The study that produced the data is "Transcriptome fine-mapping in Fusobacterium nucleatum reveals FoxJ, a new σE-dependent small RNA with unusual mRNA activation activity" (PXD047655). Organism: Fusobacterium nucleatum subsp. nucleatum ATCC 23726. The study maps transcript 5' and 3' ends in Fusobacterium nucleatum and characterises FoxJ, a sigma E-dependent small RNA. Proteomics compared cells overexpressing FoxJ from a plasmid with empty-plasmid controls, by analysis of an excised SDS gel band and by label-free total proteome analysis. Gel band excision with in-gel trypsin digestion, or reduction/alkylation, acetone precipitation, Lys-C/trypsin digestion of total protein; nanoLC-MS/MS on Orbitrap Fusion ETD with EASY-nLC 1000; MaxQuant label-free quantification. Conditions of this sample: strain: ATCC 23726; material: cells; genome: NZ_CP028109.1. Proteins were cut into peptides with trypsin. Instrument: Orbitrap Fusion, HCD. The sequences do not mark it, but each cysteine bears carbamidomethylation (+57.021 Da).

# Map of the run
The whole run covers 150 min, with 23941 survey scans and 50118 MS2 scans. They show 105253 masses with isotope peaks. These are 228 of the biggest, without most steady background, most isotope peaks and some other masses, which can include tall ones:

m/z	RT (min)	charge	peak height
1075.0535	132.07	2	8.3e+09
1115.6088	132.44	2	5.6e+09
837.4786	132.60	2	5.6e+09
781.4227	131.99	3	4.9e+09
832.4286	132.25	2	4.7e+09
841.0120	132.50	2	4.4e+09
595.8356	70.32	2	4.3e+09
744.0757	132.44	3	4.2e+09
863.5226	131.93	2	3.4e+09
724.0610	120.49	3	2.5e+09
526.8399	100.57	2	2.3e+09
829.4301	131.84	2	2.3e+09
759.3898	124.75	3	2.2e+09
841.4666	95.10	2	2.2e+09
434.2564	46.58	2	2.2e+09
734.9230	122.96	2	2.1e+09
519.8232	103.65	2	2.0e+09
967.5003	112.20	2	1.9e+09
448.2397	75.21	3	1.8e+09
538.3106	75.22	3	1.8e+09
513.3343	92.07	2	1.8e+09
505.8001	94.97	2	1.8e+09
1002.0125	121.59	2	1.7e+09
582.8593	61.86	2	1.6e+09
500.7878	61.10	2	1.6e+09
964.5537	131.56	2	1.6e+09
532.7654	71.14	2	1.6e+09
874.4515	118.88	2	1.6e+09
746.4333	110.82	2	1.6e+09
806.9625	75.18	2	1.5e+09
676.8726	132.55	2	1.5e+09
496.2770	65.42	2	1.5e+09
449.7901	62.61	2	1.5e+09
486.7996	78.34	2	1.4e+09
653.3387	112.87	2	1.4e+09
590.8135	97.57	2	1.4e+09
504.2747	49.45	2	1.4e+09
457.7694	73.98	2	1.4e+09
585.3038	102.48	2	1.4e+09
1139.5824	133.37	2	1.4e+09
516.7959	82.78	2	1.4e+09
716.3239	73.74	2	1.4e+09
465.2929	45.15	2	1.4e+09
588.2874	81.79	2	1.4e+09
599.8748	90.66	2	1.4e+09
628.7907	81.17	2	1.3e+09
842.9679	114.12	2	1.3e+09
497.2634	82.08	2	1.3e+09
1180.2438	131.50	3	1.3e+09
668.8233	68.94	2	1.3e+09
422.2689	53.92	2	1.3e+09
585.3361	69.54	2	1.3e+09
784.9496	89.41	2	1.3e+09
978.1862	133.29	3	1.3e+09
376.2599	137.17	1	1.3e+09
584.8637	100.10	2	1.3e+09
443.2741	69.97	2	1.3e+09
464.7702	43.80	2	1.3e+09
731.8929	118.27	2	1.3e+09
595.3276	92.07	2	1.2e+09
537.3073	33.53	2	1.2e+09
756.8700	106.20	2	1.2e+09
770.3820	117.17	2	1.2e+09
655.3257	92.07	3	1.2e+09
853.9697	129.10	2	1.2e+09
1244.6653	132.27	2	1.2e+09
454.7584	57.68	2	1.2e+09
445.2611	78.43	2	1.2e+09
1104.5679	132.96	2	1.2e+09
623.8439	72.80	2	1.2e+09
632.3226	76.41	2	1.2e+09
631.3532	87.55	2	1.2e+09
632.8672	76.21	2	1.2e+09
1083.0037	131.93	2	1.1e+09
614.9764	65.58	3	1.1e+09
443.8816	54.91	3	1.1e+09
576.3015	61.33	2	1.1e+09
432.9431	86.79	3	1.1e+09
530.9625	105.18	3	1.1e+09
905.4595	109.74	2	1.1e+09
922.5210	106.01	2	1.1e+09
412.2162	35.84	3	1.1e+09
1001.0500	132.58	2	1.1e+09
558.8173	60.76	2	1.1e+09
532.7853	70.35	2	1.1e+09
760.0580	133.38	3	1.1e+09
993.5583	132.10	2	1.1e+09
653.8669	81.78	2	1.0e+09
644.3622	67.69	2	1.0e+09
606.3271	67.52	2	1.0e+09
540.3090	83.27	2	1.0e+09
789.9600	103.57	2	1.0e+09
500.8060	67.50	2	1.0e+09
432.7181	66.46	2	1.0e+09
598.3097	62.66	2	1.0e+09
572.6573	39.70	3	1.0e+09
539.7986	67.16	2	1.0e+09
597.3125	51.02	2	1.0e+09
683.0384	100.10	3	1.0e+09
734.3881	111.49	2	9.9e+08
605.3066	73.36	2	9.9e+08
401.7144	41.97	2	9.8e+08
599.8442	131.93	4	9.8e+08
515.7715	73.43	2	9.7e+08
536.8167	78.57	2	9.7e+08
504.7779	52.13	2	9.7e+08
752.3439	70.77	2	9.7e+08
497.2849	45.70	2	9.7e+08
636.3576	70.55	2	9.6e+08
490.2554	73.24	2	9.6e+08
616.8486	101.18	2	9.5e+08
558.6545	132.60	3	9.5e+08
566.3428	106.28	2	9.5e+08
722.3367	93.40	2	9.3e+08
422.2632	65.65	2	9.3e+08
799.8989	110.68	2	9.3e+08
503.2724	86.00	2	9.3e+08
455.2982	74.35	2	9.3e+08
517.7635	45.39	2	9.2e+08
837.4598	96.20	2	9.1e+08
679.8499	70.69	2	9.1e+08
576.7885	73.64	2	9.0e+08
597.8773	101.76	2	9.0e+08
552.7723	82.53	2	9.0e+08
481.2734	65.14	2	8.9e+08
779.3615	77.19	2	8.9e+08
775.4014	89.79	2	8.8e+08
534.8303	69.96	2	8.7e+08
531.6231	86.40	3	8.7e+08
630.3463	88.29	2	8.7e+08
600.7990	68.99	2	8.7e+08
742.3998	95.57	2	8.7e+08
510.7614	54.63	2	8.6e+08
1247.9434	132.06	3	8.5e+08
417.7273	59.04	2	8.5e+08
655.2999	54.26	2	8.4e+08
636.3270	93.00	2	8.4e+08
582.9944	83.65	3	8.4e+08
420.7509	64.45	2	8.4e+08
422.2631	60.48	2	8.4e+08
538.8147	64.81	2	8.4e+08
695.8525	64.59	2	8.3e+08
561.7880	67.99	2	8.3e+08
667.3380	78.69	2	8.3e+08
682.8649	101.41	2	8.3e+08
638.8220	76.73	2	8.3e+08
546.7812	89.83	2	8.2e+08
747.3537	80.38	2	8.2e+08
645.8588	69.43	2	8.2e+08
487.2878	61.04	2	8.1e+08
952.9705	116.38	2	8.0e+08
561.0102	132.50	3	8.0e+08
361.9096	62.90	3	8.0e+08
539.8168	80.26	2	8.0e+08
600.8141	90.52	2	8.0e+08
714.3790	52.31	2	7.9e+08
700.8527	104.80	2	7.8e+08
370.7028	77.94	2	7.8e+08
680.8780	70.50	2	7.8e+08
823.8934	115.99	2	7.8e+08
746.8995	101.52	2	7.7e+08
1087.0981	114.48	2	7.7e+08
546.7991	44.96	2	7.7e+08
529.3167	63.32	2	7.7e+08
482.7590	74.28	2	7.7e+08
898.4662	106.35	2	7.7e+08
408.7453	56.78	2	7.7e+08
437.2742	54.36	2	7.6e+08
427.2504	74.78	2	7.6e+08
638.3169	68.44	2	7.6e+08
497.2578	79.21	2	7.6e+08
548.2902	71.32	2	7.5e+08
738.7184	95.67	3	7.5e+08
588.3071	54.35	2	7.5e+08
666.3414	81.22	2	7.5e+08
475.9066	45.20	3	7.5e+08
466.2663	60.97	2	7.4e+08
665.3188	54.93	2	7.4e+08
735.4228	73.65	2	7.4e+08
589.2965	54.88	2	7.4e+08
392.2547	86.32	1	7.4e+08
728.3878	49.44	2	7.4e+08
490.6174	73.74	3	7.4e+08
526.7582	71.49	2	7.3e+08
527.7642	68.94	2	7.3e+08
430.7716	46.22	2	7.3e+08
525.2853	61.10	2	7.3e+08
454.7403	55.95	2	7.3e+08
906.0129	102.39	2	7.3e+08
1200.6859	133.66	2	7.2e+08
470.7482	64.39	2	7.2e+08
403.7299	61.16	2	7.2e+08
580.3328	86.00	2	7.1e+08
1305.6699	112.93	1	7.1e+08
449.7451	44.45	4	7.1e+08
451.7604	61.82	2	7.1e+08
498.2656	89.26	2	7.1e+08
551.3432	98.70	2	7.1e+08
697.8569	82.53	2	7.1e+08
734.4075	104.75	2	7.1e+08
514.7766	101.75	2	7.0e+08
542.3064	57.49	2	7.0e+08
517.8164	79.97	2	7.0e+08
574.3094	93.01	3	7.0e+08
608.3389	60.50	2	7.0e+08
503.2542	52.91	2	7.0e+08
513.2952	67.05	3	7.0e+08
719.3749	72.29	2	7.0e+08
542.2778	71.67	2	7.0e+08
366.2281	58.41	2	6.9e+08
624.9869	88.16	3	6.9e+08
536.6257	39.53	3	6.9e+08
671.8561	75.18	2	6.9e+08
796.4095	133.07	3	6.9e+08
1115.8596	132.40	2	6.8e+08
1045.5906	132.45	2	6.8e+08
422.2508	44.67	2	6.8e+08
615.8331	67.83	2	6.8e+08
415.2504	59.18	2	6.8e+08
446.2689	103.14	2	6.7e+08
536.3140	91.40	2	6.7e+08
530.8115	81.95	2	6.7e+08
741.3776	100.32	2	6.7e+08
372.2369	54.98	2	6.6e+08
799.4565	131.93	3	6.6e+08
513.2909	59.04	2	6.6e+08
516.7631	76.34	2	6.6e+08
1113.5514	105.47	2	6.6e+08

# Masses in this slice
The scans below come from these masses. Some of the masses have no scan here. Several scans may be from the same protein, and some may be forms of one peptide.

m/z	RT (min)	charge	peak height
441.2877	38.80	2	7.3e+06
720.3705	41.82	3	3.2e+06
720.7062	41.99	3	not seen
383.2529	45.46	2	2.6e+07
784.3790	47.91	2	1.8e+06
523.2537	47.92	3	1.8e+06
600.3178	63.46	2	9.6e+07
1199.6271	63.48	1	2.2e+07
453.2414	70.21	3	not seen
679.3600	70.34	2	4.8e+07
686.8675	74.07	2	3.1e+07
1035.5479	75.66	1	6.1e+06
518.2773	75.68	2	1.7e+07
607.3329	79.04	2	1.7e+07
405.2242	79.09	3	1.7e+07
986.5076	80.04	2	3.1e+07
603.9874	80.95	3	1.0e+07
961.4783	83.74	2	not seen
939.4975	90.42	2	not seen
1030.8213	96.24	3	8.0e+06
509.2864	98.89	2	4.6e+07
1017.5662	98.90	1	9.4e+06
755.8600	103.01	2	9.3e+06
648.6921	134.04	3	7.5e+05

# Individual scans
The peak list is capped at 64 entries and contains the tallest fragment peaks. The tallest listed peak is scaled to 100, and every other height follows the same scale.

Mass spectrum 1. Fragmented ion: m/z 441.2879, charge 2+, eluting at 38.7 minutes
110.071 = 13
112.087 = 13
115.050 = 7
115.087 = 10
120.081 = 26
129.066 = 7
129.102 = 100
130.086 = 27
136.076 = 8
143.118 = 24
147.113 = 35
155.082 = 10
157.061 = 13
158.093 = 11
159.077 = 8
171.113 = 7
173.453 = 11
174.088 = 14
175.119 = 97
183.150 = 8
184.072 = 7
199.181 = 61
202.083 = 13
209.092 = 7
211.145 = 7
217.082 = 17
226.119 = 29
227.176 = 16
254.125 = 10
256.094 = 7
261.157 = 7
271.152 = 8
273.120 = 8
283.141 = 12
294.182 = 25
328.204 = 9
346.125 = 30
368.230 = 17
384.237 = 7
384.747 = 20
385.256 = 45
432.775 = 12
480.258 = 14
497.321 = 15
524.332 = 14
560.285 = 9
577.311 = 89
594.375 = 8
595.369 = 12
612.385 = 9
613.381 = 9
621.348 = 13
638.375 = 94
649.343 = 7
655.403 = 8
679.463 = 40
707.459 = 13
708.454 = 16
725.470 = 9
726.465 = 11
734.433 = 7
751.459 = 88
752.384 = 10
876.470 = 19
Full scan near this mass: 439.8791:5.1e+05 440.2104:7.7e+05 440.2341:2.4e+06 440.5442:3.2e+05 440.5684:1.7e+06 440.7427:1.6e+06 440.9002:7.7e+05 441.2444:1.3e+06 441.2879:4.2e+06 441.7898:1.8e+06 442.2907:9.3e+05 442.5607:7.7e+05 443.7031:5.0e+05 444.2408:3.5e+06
Call: ILNRPIR
Conf.: 99%
Peaks accounted for: y1 +R = 175.119, y3 +PI = 385.256, y5 +NR = 655.403, y5++ = 328.204, y6++ +L = 384.747, b2 +IL = 227.176, b4 +NR = 497.321, b5 +P = 594.375, b6 +I = 707.459, y1-NH3 = 158.093, y3-NH3 = 368.230, y4-NH3 = 524.332, y5-NH3 = 638.375, y6-NH3 = 751.459, a2 = 199.181, a6 = 679.463, p-NH3++ = 432.775, int LNR = 384.237, R-NH3 immonium = 112.087

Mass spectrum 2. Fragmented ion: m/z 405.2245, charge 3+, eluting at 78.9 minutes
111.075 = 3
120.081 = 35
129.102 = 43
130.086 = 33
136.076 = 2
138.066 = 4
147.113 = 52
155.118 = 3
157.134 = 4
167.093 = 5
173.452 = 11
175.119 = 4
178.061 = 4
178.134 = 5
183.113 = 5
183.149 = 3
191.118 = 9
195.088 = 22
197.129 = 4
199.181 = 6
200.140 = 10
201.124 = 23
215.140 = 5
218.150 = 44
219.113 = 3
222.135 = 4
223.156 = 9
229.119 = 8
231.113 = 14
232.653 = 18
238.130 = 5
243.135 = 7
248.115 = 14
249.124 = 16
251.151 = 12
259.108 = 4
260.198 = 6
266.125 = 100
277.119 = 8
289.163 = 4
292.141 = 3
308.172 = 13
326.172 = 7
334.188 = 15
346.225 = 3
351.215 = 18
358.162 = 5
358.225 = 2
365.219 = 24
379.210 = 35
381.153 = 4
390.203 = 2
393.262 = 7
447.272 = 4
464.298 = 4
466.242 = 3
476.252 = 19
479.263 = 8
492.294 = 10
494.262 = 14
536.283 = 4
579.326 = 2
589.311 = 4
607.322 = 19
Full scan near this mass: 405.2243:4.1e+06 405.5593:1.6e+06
Call: AGHLIDIEFAK
Conf.: 99%
Peaks accounted for: y1 +K = 147.113, y2 +A = 218.150, y3 +F = 365.219, y3++ = 183.113, y4 +E = 494.262, b3 +AGH = 266.125, b4 +L = 379.210, b5 +I = 492.294, b6 +D = 607.322, y1-H2O = 129.102, y1-NH3 = 130.086, y2-H2O = 200.140, y2-NH3 = 201.124, y4-H2O = 476.252, b3-H2O = 248.115, b6-H2O = 589.311, a3 = 238.130, a4 = 351.215, a5 = 464.298, a6 = 579.326, int GH-CO = 167.093, int FA-CO = 191.118, int GH = 195.088, int IE-CO = 215.140, int FA = 219.113, int HL-CO = 223.156, int ID = 229.119, int IE = 243.135, int EF-CO = 249.124, int HL = 251.151, int EF-H2O = 259.108, int EF = 277.119, int GHL = 308.172, int DIE = 358.162, int IEF = 390.203, int HLID = 479.263, F immonium = 120.081

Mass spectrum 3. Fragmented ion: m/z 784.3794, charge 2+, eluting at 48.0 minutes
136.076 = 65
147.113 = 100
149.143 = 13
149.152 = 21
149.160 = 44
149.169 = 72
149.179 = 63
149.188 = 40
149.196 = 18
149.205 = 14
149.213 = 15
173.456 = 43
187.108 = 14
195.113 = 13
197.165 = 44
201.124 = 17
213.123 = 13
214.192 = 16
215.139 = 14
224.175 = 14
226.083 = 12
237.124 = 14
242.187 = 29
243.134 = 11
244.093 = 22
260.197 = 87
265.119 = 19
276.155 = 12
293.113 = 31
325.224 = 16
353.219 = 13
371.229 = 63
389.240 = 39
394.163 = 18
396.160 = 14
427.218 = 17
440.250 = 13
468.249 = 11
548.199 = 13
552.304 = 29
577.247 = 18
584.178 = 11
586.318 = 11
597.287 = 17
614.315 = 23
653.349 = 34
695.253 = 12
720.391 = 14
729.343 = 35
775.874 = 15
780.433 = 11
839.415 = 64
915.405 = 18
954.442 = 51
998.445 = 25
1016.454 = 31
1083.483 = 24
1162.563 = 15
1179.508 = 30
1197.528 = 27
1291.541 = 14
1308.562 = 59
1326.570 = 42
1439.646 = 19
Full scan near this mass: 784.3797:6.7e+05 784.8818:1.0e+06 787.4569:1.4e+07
Call: KIENEN[+0.9840]GETYEIK
Conf.: 99%
Peaks accounted for: y1 +K = 147.113, y2 +I = 260.197, y3 +E = 389.240, y4 +Y = 552.304, y5 +T = 653.349, y7 +GE = 839.415, y8 +N[+0.9840] = 954.442, y9 +E = 1083.483, y10 +N = 1197.528, y11 +E = 1326.570, y12 +I = 1439.646, b2 +KI = 242.187, b3 +E = 371.229, b5 +NE = 614.315, b6 +N[+0.9840] = 729.343, b8 +GE = 915.405, b9 +T = 1016.454, b10 +Y = 1179.508, b11 +E = 1308.562, b2-H2O = 224.175, b3-H2O = 353.219, b4-NH3 = 468.249, b5-NH3 = 597.287, b9-H2O = 998.445, b11-NH3 = 1291.541, a2 = 214.192, a5 = 586.318, int IE-CO = 215.139, int EN-H2O = 226.083, int TY-CO = 237.124, int IE = 243.134, int EN = 244.093, int TY = 265.119, int YE = 293.113, int ETY = 394.163, Y immonium = 136.076

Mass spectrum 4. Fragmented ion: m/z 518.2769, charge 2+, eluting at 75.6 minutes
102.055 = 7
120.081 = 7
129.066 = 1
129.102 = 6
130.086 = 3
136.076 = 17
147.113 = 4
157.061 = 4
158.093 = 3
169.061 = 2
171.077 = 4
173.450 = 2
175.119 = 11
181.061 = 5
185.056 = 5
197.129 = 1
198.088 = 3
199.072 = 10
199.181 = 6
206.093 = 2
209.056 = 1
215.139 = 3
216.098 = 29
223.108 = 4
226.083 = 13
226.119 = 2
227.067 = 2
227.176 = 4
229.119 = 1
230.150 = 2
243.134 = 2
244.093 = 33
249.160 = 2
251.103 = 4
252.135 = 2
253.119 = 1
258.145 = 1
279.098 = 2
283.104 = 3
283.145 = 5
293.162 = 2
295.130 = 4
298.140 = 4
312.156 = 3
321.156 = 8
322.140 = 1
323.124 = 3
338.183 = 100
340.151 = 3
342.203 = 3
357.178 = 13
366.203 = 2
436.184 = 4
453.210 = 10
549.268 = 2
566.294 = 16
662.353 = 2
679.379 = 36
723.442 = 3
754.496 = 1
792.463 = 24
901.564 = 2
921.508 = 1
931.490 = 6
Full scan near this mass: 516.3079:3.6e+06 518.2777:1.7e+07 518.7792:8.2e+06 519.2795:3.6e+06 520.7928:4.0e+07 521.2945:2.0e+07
Call: NEILLDYR
Conf.: 99%
Peaks accounted for: y1 +R = 175.119, y2 +Y = 338.183, y3 +D = 453.210, y4 +L = 566.294, y5 +L = 679.379, y6 +I = 792.463, y7 +E = 921.508, b2 +NE = 244.093, b3 +I = 357.178, y1-NH3 = 158.093, y2-NH3 = 321.156, y3-NH3 = 436.184, y4-NH3 = 549.268, y5-NH3 = 662.353, b2-H2O = 226.083, b2-NH3 = 227.067, b3-NH3 = 340.151, a2 = 216.098, int IL-CO = 199.181, int EI-CO = 215.139, int IL = 227.176, int LD = 229.119, int EI = 243.134, int DY-CO = 251.103, int DY = 279.098, int LLD = 342.203, E immonium = 102.055, Y immonium = 136.076

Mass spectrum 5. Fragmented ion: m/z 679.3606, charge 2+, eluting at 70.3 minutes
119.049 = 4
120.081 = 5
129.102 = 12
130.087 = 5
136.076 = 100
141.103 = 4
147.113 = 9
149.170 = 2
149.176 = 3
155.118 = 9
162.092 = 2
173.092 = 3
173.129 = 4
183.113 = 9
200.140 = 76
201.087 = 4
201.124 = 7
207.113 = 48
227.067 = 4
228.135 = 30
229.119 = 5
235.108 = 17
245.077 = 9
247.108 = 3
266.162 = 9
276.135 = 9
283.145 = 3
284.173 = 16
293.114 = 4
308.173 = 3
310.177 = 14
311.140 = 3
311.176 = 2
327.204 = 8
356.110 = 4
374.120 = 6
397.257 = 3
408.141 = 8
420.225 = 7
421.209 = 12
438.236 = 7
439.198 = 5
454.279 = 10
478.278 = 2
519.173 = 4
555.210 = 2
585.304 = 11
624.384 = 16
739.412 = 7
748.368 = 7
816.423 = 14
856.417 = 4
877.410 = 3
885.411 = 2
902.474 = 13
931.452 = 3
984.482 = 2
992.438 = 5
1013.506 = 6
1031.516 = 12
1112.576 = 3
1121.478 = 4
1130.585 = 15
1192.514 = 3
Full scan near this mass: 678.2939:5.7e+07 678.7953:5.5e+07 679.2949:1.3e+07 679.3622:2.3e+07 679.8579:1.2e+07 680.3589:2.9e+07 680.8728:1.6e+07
Call: NIVEYDGIGLHK
Conf.: 99%
Peaks accounted for: y1 +K = 147.113, y2 +H = 284.173, y3 +L = 397.257, y4 +G = 454.279, y6 +GI = 624.384, y7 +D = 739.412, y8 +Y = 902.474, y9 +E = 1031.516, y10 +V = 1130.585, b2 +NI = 228.135, b3 +V = 327.204, y1-H2O = 129.102, y1-NH3 = 130.087, y2-H2O = 266.162, y9-H2O = 1013.506, y10-H2O = 1112.576, b3-NH3 = 310.177, b4-H2O = 438.236, a2 = 200.140, int VE-CO = 201.124, int VE = 229.119, int EY = 293.114, int GLH = 308.173, int EYD = 408.141, Y immonium = 136.076
Apparently also in the isolation window: YAEDEYFQYK, 2+, precursor 678.29. Ions: b2 = 235.108, y4 = 585.304, y5 = 748.368, y6 = 877.410, y7 = 992.438, y8 = 1121.478, y9 = 1192.514

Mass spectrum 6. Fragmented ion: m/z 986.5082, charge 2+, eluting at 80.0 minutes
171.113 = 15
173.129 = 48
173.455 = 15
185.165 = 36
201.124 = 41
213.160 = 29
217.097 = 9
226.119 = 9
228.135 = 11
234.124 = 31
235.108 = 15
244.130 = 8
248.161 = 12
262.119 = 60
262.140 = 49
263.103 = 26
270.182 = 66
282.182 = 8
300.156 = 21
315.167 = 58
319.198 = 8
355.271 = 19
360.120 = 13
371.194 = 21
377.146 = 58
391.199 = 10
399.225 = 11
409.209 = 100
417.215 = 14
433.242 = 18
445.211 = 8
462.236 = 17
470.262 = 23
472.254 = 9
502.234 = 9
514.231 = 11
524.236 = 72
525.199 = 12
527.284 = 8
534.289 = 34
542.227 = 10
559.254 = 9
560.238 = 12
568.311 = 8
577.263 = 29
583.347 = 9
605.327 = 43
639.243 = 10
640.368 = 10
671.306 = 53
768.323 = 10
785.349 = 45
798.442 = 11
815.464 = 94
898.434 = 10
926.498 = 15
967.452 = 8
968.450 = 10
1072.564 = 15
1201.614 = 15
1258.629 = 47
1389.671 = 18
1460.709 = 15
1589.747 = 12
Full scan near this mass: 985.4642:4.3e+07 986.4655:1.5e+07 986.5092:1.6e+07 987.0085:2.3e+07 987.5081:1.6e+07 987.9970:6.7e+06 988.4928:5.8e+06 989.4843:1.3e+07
Call: IVGIEAMGEEQPIATNATK
Conf.: 99%
Peaks accounted for: y2 +TK = 248.161, y3 +A = 319.198, y4 +N = 433.242, y5 +T = 534.289, y6 +A = 605.327, y8 +PI = 815.464, y10 +EQ = 1072.564, y11 +E = 1201.614, y12 +G = 1258.629, y13 +M = 1389.671, y14 +A = 1460.709, y15 +E = 1589.747, b2 +IV = 213.160, b3 +G = 270.182, b6 +IEA = 583.347, y8-NH3 = 798.442, y9-NH3 = 926.498, a2 = 185.165, int PIA = 282.182, int GIE = 300.156, int GIEA = 371.194, int VGIE = 399.225, int IEAM = 445.211, int PIATNA = 568.311

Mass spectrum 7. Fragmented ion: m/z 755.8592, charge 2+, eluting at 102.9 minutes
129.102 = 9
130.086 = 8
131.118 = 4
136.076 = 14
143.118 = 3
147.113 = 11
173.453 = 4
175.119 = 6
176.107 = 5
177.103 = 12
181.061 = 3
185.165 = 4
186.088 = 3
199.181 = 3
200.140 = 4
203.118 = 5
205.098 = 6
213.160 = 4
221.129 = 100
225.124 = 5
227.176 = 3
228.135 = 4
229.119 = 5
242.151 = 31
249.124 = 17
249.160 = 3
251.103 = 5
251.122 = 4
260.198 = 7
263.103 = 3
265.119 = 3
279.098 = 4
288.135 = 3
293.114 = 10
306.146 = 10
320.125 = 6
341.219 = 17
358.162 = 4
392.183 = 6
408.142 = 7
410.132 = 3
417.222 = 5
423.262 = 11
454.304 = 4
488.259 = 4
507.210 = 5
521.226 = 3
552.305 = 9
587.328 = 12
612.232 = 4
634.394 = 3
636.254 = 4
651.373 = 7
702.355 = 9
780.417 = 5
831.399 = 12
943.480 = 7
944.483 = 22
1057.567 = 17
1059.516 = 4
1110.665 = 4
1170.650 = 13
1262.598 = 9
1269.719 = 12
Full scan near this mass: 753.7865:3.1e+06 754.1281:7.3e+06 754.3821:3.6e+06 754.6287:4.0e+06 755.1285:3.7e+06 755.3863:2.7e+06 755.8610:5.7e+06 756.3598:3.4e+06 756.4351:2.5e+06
Call: TFGFDYEVEYLK
Conf.: 99%
Peaks accounted for: y1 +K = 147.113, y2 +L = 260.198, y3 +Y = 423.262, y4 +E = 552.305, y5 +V = 651.373, y6 +E = 780.417, y7 +Y = 943.480, y10 +GFD = 1262.598, b2 +TF = 249.124, b3 +G = 306.146, y1-H2O = 129.102, y1-NH3 = 130.086, b3-H2O = 288.135, a2 = 221.129, int GFD = 320.125, int EVE = 358.162, int YEV = 392.183, int DYE = 408.142, int DYEV = 507.210, int YEVE = 521.226, Y immonium = 136.076

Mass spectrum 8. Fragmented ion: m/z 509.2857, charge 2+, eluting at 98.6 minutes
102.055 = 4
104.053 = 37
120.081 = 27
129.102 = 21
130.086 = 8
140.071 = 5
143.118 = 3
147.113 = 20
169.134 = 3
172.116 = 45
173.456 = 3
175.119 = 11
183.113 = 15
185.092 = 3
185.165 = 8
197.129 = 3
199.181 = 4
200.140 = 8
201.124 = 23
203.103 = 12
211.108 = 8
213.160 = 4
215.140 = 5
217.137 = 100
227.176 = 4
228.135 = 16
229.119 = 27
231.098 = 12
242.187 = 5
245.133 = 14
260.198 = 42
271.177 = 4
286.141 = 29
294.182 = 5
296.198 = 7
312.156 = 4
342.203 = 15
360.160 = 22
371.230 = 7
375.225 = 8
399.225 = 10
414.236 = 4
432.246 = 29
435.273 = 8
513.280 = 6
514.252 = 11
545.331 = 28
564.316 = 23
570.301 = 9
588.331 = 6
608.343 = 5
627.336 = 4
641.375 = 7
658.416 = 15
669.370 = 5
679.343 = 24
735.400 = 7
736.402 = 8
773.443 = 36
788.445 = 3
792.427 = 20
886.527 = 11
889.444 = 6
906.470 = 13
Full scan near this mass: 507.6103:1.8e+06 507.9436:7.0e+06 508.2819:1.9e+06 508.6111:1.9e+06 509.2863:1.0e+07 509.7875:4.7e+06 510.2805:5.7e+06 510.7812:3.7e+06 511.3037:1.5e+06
Call: MLDIIGDLK
Conf.: 99%
Peaks accounted for: y1 +K = 147.113, y2 +L = 260.198, y3 +D = 375.225, y4 +G = 432.246, y5 +I = 545.331, y6 +I = 658.416, y7 +D = 773.443, y8 +L = 886.527, b2 +ML = 245.133, b3 +D = 360.160, y1-H2O = 129.102, y1-NH3 = 130.086, y2-H2O = 242.187, y4-H2O = 414.236, a2 = 217.137, int II-CO = 199.181, int LD-CO = 201.124, int II = 227.176, int LD = 229.119, int IGD = 286.141, int LDI = 342.203, int DIIG = 399.225, M immonium = 104.053
Apparently also in the isolation window: LNIDEFIR, 2+, precursor 510.28. Ions: y1 = 175.119, b2 = 228.135, y3 = 435.273, y4 = 564.316, y5 = 679.343, y6 = 792.427, y7 = 906.470

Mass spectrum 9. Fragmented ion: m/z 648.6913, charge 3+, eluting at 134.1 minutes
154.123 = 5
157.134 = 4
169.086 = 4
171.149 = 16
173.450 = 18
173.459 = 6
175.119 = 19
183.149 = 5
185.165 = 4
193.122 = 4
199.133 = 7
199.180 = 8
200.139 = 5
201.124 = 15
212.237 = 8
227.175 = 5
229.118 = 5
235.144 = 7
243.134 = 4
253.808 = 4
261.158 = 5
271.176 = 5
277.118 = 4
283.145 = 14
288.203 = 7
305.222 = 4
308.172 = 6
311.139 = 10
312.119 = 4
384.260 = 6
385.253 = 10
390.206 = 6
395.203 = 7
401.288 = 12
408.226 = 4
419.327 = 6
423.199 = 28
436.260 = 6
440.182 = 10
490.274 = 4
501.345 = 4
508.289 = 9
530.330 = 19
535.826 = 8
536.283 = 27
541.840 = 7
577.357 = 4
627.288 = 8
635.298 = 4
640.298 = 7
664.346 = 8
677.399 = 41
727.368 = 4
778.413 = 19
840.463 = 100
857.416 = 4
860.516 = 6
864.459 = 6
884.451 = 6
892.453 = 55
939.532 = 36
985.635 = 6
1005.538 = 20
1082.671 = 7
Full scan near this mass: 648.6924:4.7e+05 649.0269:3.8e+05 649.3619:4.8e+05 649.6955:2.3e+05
Call: DIGHIIENIVYFELLR
Conf.: 99%
Peaks accounted for: y1 +R = 175.119, y2 +L = 288.203, y3 +L = 401.288, y4 +E = 530.330, y5 +F = 677.399, y6 +Y = 840.463, y7 +V = 939.532, b2 +DI = 229.118, b4 +GH = 423.199, b5 +I = 536.283, b7 +IE = 778.413, b8 +N = 892.453, b9 +I = 1005.538, y2-NH3 = 271.176, y3-NH3 = 384.260, a2 = 201.124, a4 = 395.203, a5 = 508.289, a8 = 864.459, int II-CO = 199.180, int II = 227.175, int IE = 243.134, int FE = 277.118, int YF-CO = 283.145, int IGH = 308.172, int YF = 311.139, int FEL = 390.206, int YFE = 440.182

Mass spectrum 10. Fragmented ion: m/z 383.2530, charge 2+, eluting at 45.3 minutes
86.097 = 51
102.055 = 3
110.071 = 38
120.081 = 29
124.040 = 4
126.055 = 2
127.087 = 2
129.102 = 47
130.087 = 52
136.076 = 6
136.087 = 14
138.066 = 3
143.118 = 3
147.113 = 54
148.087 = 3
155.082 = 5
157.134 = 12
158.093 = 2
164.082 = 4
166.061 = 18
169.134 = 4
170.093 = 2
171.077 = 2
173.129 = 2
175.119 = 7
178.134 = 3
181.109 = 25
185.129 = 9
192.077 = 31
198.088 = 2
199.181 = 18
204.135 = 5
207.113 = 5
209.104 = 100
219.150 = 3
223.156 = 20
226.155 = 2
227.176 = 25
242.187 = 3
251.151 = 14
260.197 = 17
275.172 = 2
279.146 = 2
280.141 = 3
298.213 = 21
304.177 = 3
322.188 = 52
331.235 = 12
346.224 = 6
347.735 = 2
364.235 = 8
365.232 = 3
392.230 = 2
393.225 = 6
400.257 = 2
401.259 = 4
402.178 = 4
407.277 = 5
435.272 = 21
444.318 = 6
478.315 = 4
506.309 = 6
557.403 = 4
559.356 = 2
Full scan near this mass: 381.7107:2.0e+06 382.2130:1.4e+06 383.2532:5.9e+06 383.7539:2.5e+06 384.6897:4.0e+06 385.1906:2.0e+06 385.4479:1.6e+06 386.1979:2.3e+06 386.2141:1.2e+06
Call: AHIIAIK
Conf.: 99%
Peaks accounted for: y1 +K = 147.113, y2 +I = 260.197, y3 +A = 331.235, y4 +I = 444.318, y5 +I = 557.403, y6++ +H = 347.735, b2 +AH = 209.104, b3 +I = 322.188, b4 +I = 435.272, b5 +A = 506.309, y1-H2O = 129.102, y1-NH3 = 130.087, y2-H2O = 242.187, b3-H2O = 304.177, a2 = 181.109, a4 = 407.277, a5 = 478.315, int IA-CO = 157.134, int IA = 185.129, int II-CO = 199.181, int HI-CO = 223.156, int II = 227.176, int HI = 251.151, int IIA = 298.213, int HII = 364.235, L/I immonium = 86.097, H immonium = 110.071

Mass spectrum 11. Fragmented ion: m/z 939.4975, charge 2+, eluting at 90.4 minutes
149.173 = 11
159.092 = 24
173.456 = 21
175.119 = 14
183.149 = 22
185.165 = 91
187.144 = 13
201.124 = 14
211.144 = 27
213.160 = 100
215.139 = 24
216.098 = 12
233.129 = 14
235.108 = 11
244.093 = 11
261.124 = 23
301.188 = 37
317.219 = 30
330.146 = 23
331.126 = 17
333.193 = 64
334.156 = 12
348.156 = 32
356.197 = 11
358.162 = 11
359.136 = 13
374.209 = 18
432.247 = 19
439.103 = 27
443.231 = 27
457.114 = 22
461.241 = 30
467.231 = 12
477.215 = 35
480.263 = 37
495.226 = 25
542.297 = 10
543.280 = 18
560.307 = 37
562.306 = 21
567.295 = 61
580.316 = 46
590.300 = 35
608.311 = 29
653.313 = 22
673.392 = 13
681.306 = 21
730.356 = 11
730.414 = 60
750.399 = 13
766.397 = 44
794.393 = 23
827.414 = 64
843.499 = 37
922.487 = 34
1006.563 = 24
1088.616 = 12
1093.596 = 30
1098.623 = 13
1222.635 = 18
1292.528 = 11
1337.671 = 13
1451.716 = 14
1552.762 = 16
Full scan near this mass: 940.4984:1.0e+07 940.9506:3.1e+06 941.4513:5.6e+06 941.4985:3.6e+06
Call: IVITNDESYLGIQDGIK
Conf.: 99%
Peaks accounted for: y3 +GIK = 317.219, y4 +D = 432.247, y5 +Q = 560.307, y6 +I = 673.392, y7 +G = 730.414, y8 +L = 843.499, y9 +Y = 1006.563, y10 +S = 1093.596, y11 +E = 1222.635, y12 +D = 1337.671, y13 +N = 1451.716, y14 +T = 1552.762, b2 +IV = 213.160, y5-H2O = 542.297, y5-NH3 = 543.280, a2 = 185.165, int TND = 331.126

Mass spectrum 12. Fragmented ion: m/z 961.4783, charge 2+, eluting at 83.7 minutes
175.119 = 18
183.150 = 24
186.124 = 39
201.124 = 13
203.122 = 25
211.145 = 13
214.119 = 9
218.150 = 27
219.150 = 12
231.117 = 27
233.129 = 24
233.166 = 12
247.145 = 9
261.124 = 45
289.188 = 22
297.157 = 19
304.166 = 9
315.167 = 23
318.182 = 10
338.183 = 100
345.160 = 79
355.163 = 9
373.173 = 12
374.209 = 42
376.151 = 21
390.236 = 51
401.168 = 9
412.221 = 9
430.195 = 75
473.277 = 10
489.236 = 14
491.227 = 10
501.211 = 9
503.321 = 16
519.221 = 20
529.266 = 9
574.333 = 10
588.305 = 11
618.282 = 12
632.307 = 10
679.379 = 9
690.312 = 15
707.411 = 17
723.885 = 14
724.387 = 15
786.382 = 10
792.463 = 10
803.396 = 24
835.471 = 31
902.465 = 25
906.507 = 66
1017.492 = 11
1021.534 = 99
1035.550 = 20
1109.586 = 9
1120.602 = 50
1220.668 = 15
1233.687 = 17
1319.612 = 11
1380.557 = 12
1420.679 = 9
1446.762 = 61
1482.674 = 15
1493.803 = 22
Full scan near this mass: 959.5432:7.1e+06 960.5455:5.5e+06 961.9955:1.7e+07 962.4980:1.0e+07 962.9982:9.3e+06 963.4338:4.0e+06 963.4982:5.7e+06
Against scan 4, this peptide measures about 886.40 Da heavier. Shared peaks include scan 4's y1, y2, y5 and y6.
Call: MVNMPEGKNEILLDYR
Conf.: 98%
Peaks accounted for: y1 +R = 175.119, y2 +Y = 338.183, y5 +LLD = 679.379, y6 +I = 792.463, y8 +NE = 1035.550, y10 +GK = 1220.668, y12 +PE = 1446.762, y12++ = 723.885, b2 +MV = 231.117, b3 +N = 345.160, a2 = 203.122, int EGK-H2O = 297.157, int EGK = 315.167, int PEGK = 412.221, y12++ M+1 = 724.387

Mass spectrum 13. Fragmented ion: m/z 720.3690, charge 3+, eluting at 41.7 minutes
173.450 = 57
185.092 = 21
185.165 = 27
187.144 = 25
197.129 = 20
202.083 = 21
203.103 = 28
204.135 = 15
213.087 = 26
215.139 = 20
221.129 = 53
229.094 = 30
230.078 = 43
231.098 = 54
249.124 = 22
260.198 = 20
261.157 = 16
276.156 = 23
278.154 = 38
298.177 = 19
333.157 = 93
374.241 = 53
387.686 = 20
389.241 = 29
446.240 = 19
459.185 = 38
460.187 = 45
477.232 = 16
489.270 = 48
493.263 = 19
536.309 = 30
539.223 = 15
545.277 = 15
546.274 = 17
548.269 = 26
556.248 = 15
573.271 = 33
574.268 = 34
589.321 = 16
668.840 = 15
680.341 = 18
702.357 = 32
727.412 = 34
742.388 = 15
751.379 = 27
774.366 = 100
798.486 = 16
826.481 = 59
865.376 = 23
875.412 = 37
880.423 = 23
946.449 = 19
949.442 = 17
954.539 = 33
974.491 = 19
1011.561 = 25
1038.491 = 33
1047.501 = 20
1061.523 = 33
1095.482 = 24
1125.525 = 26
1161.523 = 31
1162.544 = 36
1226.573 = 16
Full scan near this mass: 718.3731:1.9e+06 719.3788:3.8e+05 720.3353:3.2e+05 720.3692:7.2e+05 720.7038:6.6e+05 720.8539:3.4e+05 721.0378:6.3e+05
Call: LVQRETVQGTTATPEASENK
Conf.: 99%
Peaks accounted for: y2 +NK = 261.157, y4 +SE = 477.232, y5 +A = 548.269, y7 +PE = 774.366, y7++ = 387.686, y8 +T = 875.412, y9 +A = 946.449, y10 +T = 1047.501, b6 = 727.412, b7 +V = 826.481, b8 +Q = 954.539, b9 +G = 1011.561, a2 = 185.165, a7 = 798.486
Apparently also in the isolation window: LTTSGTEATM[+15.9949]SAVR, 2+, precursor 720.85. Ions: b2 = 215.139, y6 = 680.341, y7 = 751.379, y8 = 880.423, y10 = 1038.491, y11 = 1125.525, y12 = 1226.573

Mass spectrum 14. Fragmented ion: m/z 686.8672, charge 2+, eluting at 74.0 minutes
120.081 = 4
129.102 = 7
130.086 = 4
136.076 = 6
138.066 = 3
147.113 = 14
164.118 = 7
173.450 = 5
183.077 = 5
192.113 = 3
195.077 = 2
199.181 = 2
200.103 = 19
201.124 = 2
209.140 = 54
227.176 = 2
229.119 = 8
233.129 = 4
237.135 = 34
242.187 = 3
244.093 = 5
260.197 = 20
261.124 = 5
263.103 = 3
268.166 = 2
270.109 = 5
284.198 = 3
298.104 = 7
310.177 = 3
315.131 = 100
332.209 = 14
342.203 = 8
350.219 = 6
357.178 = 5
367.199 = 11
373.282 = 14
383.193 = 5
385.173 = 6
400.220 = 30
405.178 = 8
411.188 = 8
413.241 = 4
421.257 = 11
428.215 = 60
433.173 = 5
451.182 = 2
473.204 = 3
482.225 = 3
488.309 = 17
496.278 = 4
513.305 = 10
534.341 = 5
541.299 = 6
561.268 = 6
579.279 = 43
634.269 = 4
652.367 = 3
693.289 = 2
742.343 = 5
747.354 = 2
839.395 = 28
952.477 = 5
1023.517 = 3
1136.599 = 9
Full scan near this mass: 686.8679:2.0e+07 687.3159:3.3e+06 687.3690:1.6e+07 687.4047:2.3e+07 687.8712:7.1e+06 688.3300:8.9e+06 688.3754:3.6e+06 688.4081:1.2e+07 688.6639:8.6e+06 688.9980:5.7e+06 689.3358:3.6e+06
Call: HVIALPYPDGYK
Conf.: 99%
Peaks accounted for: y1 +K = 147.113, y2 +Y = 310.177, y3 +G = 367.199, y4 +D = 482.225, y5 +P = 579.279, y6 +Y = 742.343, y7 +P = 839.395, y8 +L = 952.477, y9 +A = 1023.517, y10 +I = 1136.599, b2 +HV = 237.135, b3 +I = 350.219, b4 +A = 421.257, b5 +L = 534.341, y1-H2O = 129.102, y1-NH3 = 130.086, y5-H2O = 561.268, b3-H2O = 332.209, a2 = 209.140, int PDG = 270.109, int VIA = 284.198, int YPDG = 433.173, int PYPD = 473.204, int PYPDGY = 693.289, Y immonium = 136.076

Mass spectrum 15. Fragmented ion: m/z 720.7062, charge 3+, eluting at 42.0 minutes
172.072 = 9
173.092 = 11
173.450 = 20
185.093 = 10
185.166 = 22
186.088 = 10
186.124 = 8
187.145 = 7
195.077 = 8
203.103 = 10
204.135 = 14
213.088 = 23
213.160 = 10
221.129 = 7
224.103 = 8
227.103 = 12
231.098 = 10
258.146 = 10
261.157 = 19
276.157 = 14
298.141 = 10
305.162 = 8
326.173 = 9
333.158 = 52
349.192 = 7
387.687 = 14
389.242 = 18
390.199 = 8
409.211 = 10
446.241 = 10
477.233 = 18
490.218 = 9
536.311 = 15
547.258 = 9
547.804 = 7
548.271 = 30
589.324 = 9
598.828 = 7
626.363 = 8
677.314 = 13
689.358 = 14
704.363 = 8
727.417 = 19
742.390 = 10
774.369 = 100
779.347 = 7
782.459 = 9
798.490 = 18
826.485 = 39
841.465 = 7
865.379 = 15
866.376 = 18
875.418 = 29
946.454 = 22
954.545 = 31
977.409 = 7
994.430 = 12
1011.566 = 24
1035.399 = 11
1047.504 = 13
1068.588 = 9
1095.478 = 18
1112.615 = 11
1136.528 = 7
Call: LVQRETVQGTTATPEASENK isolated at M+1
Conf.: 99%
Peaks accounted for: y2 +NK = 261.157, y3 +E = 390.199, y4 +S = 477.233, y5 +A = 548.271, y6 +E = 677.314, y7 +P = 774.369, y7++ = 387.687, y8 +T = 875.418, y9 +A = 946.454, y10 +T = 1047.504, b2 +LV = 213.160, b5 +QRE = 626.363, b6 +T = 727.417, b7 +V = 826.485, b8 +Q = 954.545, b9 +G = 1011.566, b10 +T = 1112.615, b10-H2O++ = 547.804, a2 = 185.166, a7 = 798.490, int TA = 173.092, int TT-H2O = 185.093, int QG = 186.088, int TT = 203.103, int ET-H2O = 213.088, int PE = 227.103, int ET = 231.098, int PEA = 298.141

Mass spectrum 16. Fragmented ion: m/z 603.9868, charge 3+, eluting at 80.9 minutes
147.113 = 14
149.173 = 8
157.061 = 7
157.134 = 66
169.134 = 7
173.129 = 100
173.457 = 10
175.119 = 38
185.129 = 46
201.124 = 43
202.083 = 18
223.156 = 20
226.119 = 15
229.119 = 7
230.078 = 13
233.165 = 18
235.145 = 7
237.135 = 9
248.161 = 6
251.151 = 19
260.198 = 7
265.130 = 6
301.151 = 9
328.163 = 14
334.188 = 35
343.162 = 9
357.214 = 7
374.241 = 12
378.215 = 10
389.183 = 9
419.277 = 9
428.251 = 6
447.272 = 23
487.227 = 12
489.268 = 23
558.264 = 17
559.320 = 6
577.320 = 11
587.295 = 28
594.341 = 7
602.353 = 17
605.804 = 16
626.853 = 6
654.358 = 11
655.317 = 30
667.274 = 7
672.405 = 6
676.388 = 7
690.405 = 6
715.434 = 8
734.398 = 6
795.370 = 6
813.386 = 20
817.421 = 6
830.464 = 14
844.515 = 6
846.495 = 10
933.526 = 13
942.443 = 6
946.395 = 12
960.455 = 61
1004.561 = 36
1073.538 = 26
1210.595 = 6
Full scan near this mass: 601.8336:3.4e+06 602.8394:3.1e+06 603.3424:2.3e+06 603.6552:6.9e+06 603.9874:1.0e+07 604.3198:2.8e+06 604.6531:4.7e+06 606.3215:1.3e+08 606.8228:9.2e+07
Call: SNVKPQYYDLLN[+0.9840]NIK
Conf.: 90%
Peaks accounted for: y1 +K = 147.113, y2 +I = 260.198, y3 +N = 374.241, y4 +N[+0.9840] = 489.268, y5 +L = 602.353, y6 +L = 715.434, y7 +D = 830.464, b2 +SN = 202.083, b3 +V = 301.151, b6 +KPQ = 654.358, b7 +Y = 817.421, y3-NH3 = 357.214

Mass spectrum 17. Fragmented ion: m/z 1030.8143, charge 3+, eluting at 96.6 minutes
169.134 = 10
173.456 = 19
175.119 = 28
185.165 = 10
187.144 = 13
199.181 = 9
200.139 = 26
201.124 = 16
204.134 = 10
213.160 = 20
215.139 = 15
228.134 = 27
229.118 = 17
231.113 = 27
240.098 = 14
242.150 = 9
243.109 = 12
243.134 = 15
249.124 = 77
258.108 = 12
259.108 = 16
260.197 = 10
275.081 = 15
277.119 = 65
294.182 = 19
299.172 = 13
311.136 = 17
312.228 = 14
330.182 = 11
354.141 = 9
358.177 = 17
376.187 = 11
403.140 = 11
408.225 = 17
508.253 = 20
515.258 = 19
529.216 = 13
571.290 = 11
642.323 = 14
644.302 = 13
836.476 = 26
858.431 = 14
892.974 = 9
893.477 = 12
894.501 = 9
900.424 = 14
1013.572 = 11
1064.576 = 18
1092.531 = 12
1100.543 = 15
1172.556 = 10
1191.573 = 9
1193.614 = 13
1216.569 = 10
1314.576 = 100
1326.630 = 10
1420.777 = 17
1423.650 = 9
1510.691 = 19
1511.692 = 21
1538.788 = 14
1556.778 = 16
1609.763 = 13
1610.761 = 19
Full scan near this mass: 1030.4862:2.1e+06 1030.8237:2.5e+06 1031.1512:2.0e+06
Call: EFVEQNN[+0.9840]YEITIVGHTDSIGSNAYNFK
Conf.: 70%
Other possibilities: EFVEQN[+0.9840]NYEITIVGHTDSIGSNAYNFK (10%); something unlisted (20%)
Fragments explained for the leading candidate: y2 +FK = 294.182, y3 +N = 408.225, y4 +Y = 571.290, y5 +A = 642.323, y8 +GSN = 900.424, y10 +SI = 1100.543, y14 = 1510.691, y15 +V = 1609.763, y21++ = 1172.556, b2 +EF = 277.119, b3 +V = 376.187, b2-H2O = 259.108, b3-H2O = 358.177, a2 = 249.124, int HTD = 354.141, y14 M+1 = 1511.692, y15 M+1 = 1610.761

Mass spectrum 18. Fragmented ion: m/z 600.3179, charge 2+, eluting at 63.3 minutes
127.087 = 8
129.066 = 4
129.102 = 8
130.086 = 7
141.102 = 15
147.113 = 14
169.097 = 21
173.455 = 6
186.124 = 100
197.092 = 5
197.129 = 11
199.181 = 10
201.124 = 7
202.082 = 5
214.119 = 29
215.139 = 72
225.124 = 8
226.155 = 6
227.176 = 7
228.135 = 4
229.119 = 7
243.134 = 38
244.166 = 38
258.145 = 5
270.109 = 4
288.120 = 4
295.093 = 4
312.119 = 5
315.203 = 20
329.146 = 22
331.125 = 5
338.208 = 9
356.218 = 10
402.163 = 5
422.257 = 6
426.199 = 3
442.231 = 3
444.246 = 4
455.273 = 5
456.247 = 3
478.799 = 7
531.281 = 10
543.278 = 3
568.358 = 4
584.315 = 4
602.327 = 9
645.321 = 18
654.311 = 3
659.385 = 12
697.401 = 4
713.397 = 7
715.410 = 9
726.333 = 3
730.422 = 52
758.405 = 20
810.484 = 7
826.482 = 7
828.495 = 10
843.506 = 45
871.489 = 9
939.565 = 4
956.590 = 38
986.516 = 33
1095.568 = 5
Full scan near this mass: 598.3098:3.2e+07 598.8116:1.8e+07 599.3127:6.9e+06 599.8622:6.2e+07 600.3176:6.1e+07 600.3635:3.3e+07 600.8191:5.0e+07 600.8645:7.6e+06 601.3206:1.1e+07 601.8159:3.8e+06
Call: NVDILNSEAPK
Conf.: 99%
Peaks accounted for: y1 +K = 147.113, y2 +P = 244.166, y3 +A = 315.203, y4 +E = 444.246, y5 +S = 531.281, y6 +N = 645.321, y7 +L = 758.405, y8 +I = 871.489, y9 +D = 986.516, b2 +NV = 214.119, b3 +D = 329.146, b4 +I = 442.231, y1-H2O = 129.102, y1-NH3 = 130.086, y2-H2O = 226.155, b2-NH3 = 197.092, b3-NH3 = 312.119, a2 = 186.124, int SEA-H2O = 270.109, int SEA = 288.120, int NSE = 331.125, int NSEA = 402.163, int DILN = 456.247

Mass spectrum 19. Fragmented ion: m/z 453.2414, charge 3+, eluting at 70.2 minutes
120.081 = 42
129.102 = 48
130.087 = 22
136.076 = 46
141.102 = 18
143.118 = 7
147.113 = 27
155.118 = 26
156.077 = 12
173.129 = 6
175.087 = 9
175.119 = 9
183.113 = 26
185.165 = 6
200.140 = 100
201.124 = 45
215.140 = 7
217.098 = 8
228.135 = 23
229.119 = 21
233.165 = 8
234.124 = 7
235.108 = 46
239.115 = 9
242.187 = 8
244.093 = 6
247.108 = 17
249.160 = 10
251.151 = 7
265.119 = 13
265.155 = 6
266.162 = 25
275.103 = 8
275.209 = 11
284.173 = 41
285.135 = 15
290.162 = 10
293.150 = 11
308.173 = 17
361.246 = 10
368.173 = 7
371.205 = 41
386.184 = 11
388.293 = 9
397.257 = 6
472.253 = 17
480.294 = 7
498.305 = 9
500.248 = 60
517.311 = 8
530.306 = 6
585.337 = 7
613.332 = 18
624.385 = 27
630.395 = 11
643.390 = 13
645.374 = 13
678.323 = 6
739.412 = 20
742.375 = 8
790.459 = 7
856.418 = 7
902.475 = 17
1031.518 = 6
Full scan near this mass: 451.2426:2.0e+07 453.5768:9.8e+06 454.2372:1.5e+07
The same neutral mass as scan 5, at another charge and at about the same time. Recurring here: that scan's b2, y1, y2, y3, y6, y7, y8 and y9.
Call: NIVEYDGIGLHK
Conf.: 99%
Peaks accounted for: y1 +K = 147.113, y2 +H = 284.173, y3 +L = 397.257, y6 +GIG = 624.385, y7 +D = 739.412, y8 +Y = 902.475, y9 +E = 1031.518, b2 +NI = 228.135, y1-H2O = 129.102, y1-NH3 = 130.087, y2-H2O = 266.162, y11-H2O++ = 613.332, a2 = 200.140, int GLH = 308.173, Y immonium = 136.076
Apparently also in the isolation window: RVDELENILKK, 3+, precursor 452.93. Ions: y2 = 275.209, b3 = 371.205, y3 = 388.293, b4 = 500.248, b6 = 742.375, b7 = 856.418

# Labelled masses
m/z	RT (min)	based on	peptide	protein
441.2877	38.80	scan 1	ILNRPIR	lpxC
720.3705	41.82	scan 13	LVQRETVQGTTATPEASENK	Outer membrane protein (Q8RGN8)
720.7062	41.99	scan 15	LVQRETVQGTTATPEASENK isolated at M+1	Outer membrane protein (Q8RGN8)
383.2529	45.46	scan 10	AHIIAIK	lpxC
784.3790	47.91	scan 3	KIENEN[+0.9840]GETYEIK	ATPase (D5RAT0)
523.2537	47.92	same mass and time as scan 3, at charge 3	KIENEN[+0.9840]GETYEIK	ATPase (D5RAT0)
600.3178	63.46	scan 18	NVDILNSEAPK	Outer membrane protein (Q8RGN8)
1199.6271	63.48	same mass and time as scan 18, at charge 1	NVDILNSEAPK	Outer membrane protein (Q8RGN8)
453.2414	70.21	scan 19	NIVEYDGIGLHK	lpxC
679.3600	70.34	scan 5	NIVEYDGIGLHK	lpxC
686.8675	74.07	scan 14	HVIALPYPDGYK	lpxC
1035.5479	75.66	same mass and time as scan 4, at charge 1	NEILLDYR	lpxC
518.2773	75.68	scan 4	NEILLDYR	lpxC
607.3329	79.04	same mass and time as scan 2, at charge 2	AGHLIDIEFAK	lpxC
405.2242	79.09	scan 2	AGHLIDIEFAK	lpxC
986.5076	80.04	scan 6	IVGIEAMGEEQPIATNATK	Outer membrane protein (Q8RGN8)
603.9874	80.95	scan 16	SNVKPQYYDLLN[+0.9840]NIK	Outer membrane protein (Q8RGN8)
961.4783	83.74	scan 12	MVNMPEGKNEILLDYR	lpxC
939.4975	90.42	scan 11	IVITNDESYLGIQDGIK	ATPase (D5RAT0)
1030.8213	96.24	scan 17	EFVEQNN[+0.9840]YEITIVGHTDSIGSNAYNFK (uncertain)	Outer membrane protein (Q8RGN8), if the peptide is right
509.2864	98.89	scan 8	MLDIIGDLK	lpxC
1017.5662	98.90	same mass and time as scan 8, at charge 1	MLDIIGDLK	lpxC
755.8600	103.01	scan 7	TFGFDYEVEYLK	lpxC
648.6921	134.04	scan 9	DIGHIIENIVYFELLR	ATPase (D5RAT0)

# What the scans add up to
- Scans 1, 2, 4, 5, 7, 8, 10, 12, 14 and 19: 9 peptides of UDP-3-O-acyl-N-acetylglucosamine deacetylase (lpxC, D5RAK2). These scans cover residues 14-25, 45-60, 149-160, 195-206 and 244-277 of its 283 residues.
- Scans 3, 9 and 11: 3 peptides of ATPase (HMPREF0397_0315, D5RAT0). These scans cover residues 175-187, 336-351 and 408-424 of its 438 residues.
- Scans 6, 13, 15, 16 and 18: 4 peptides of Outer membrane protein (FN0253, Q8RGN8). These scans cover residues 15-25, 43-57, 107-125 and 138-157 of its 157 residues. Scan 17 may belong here too.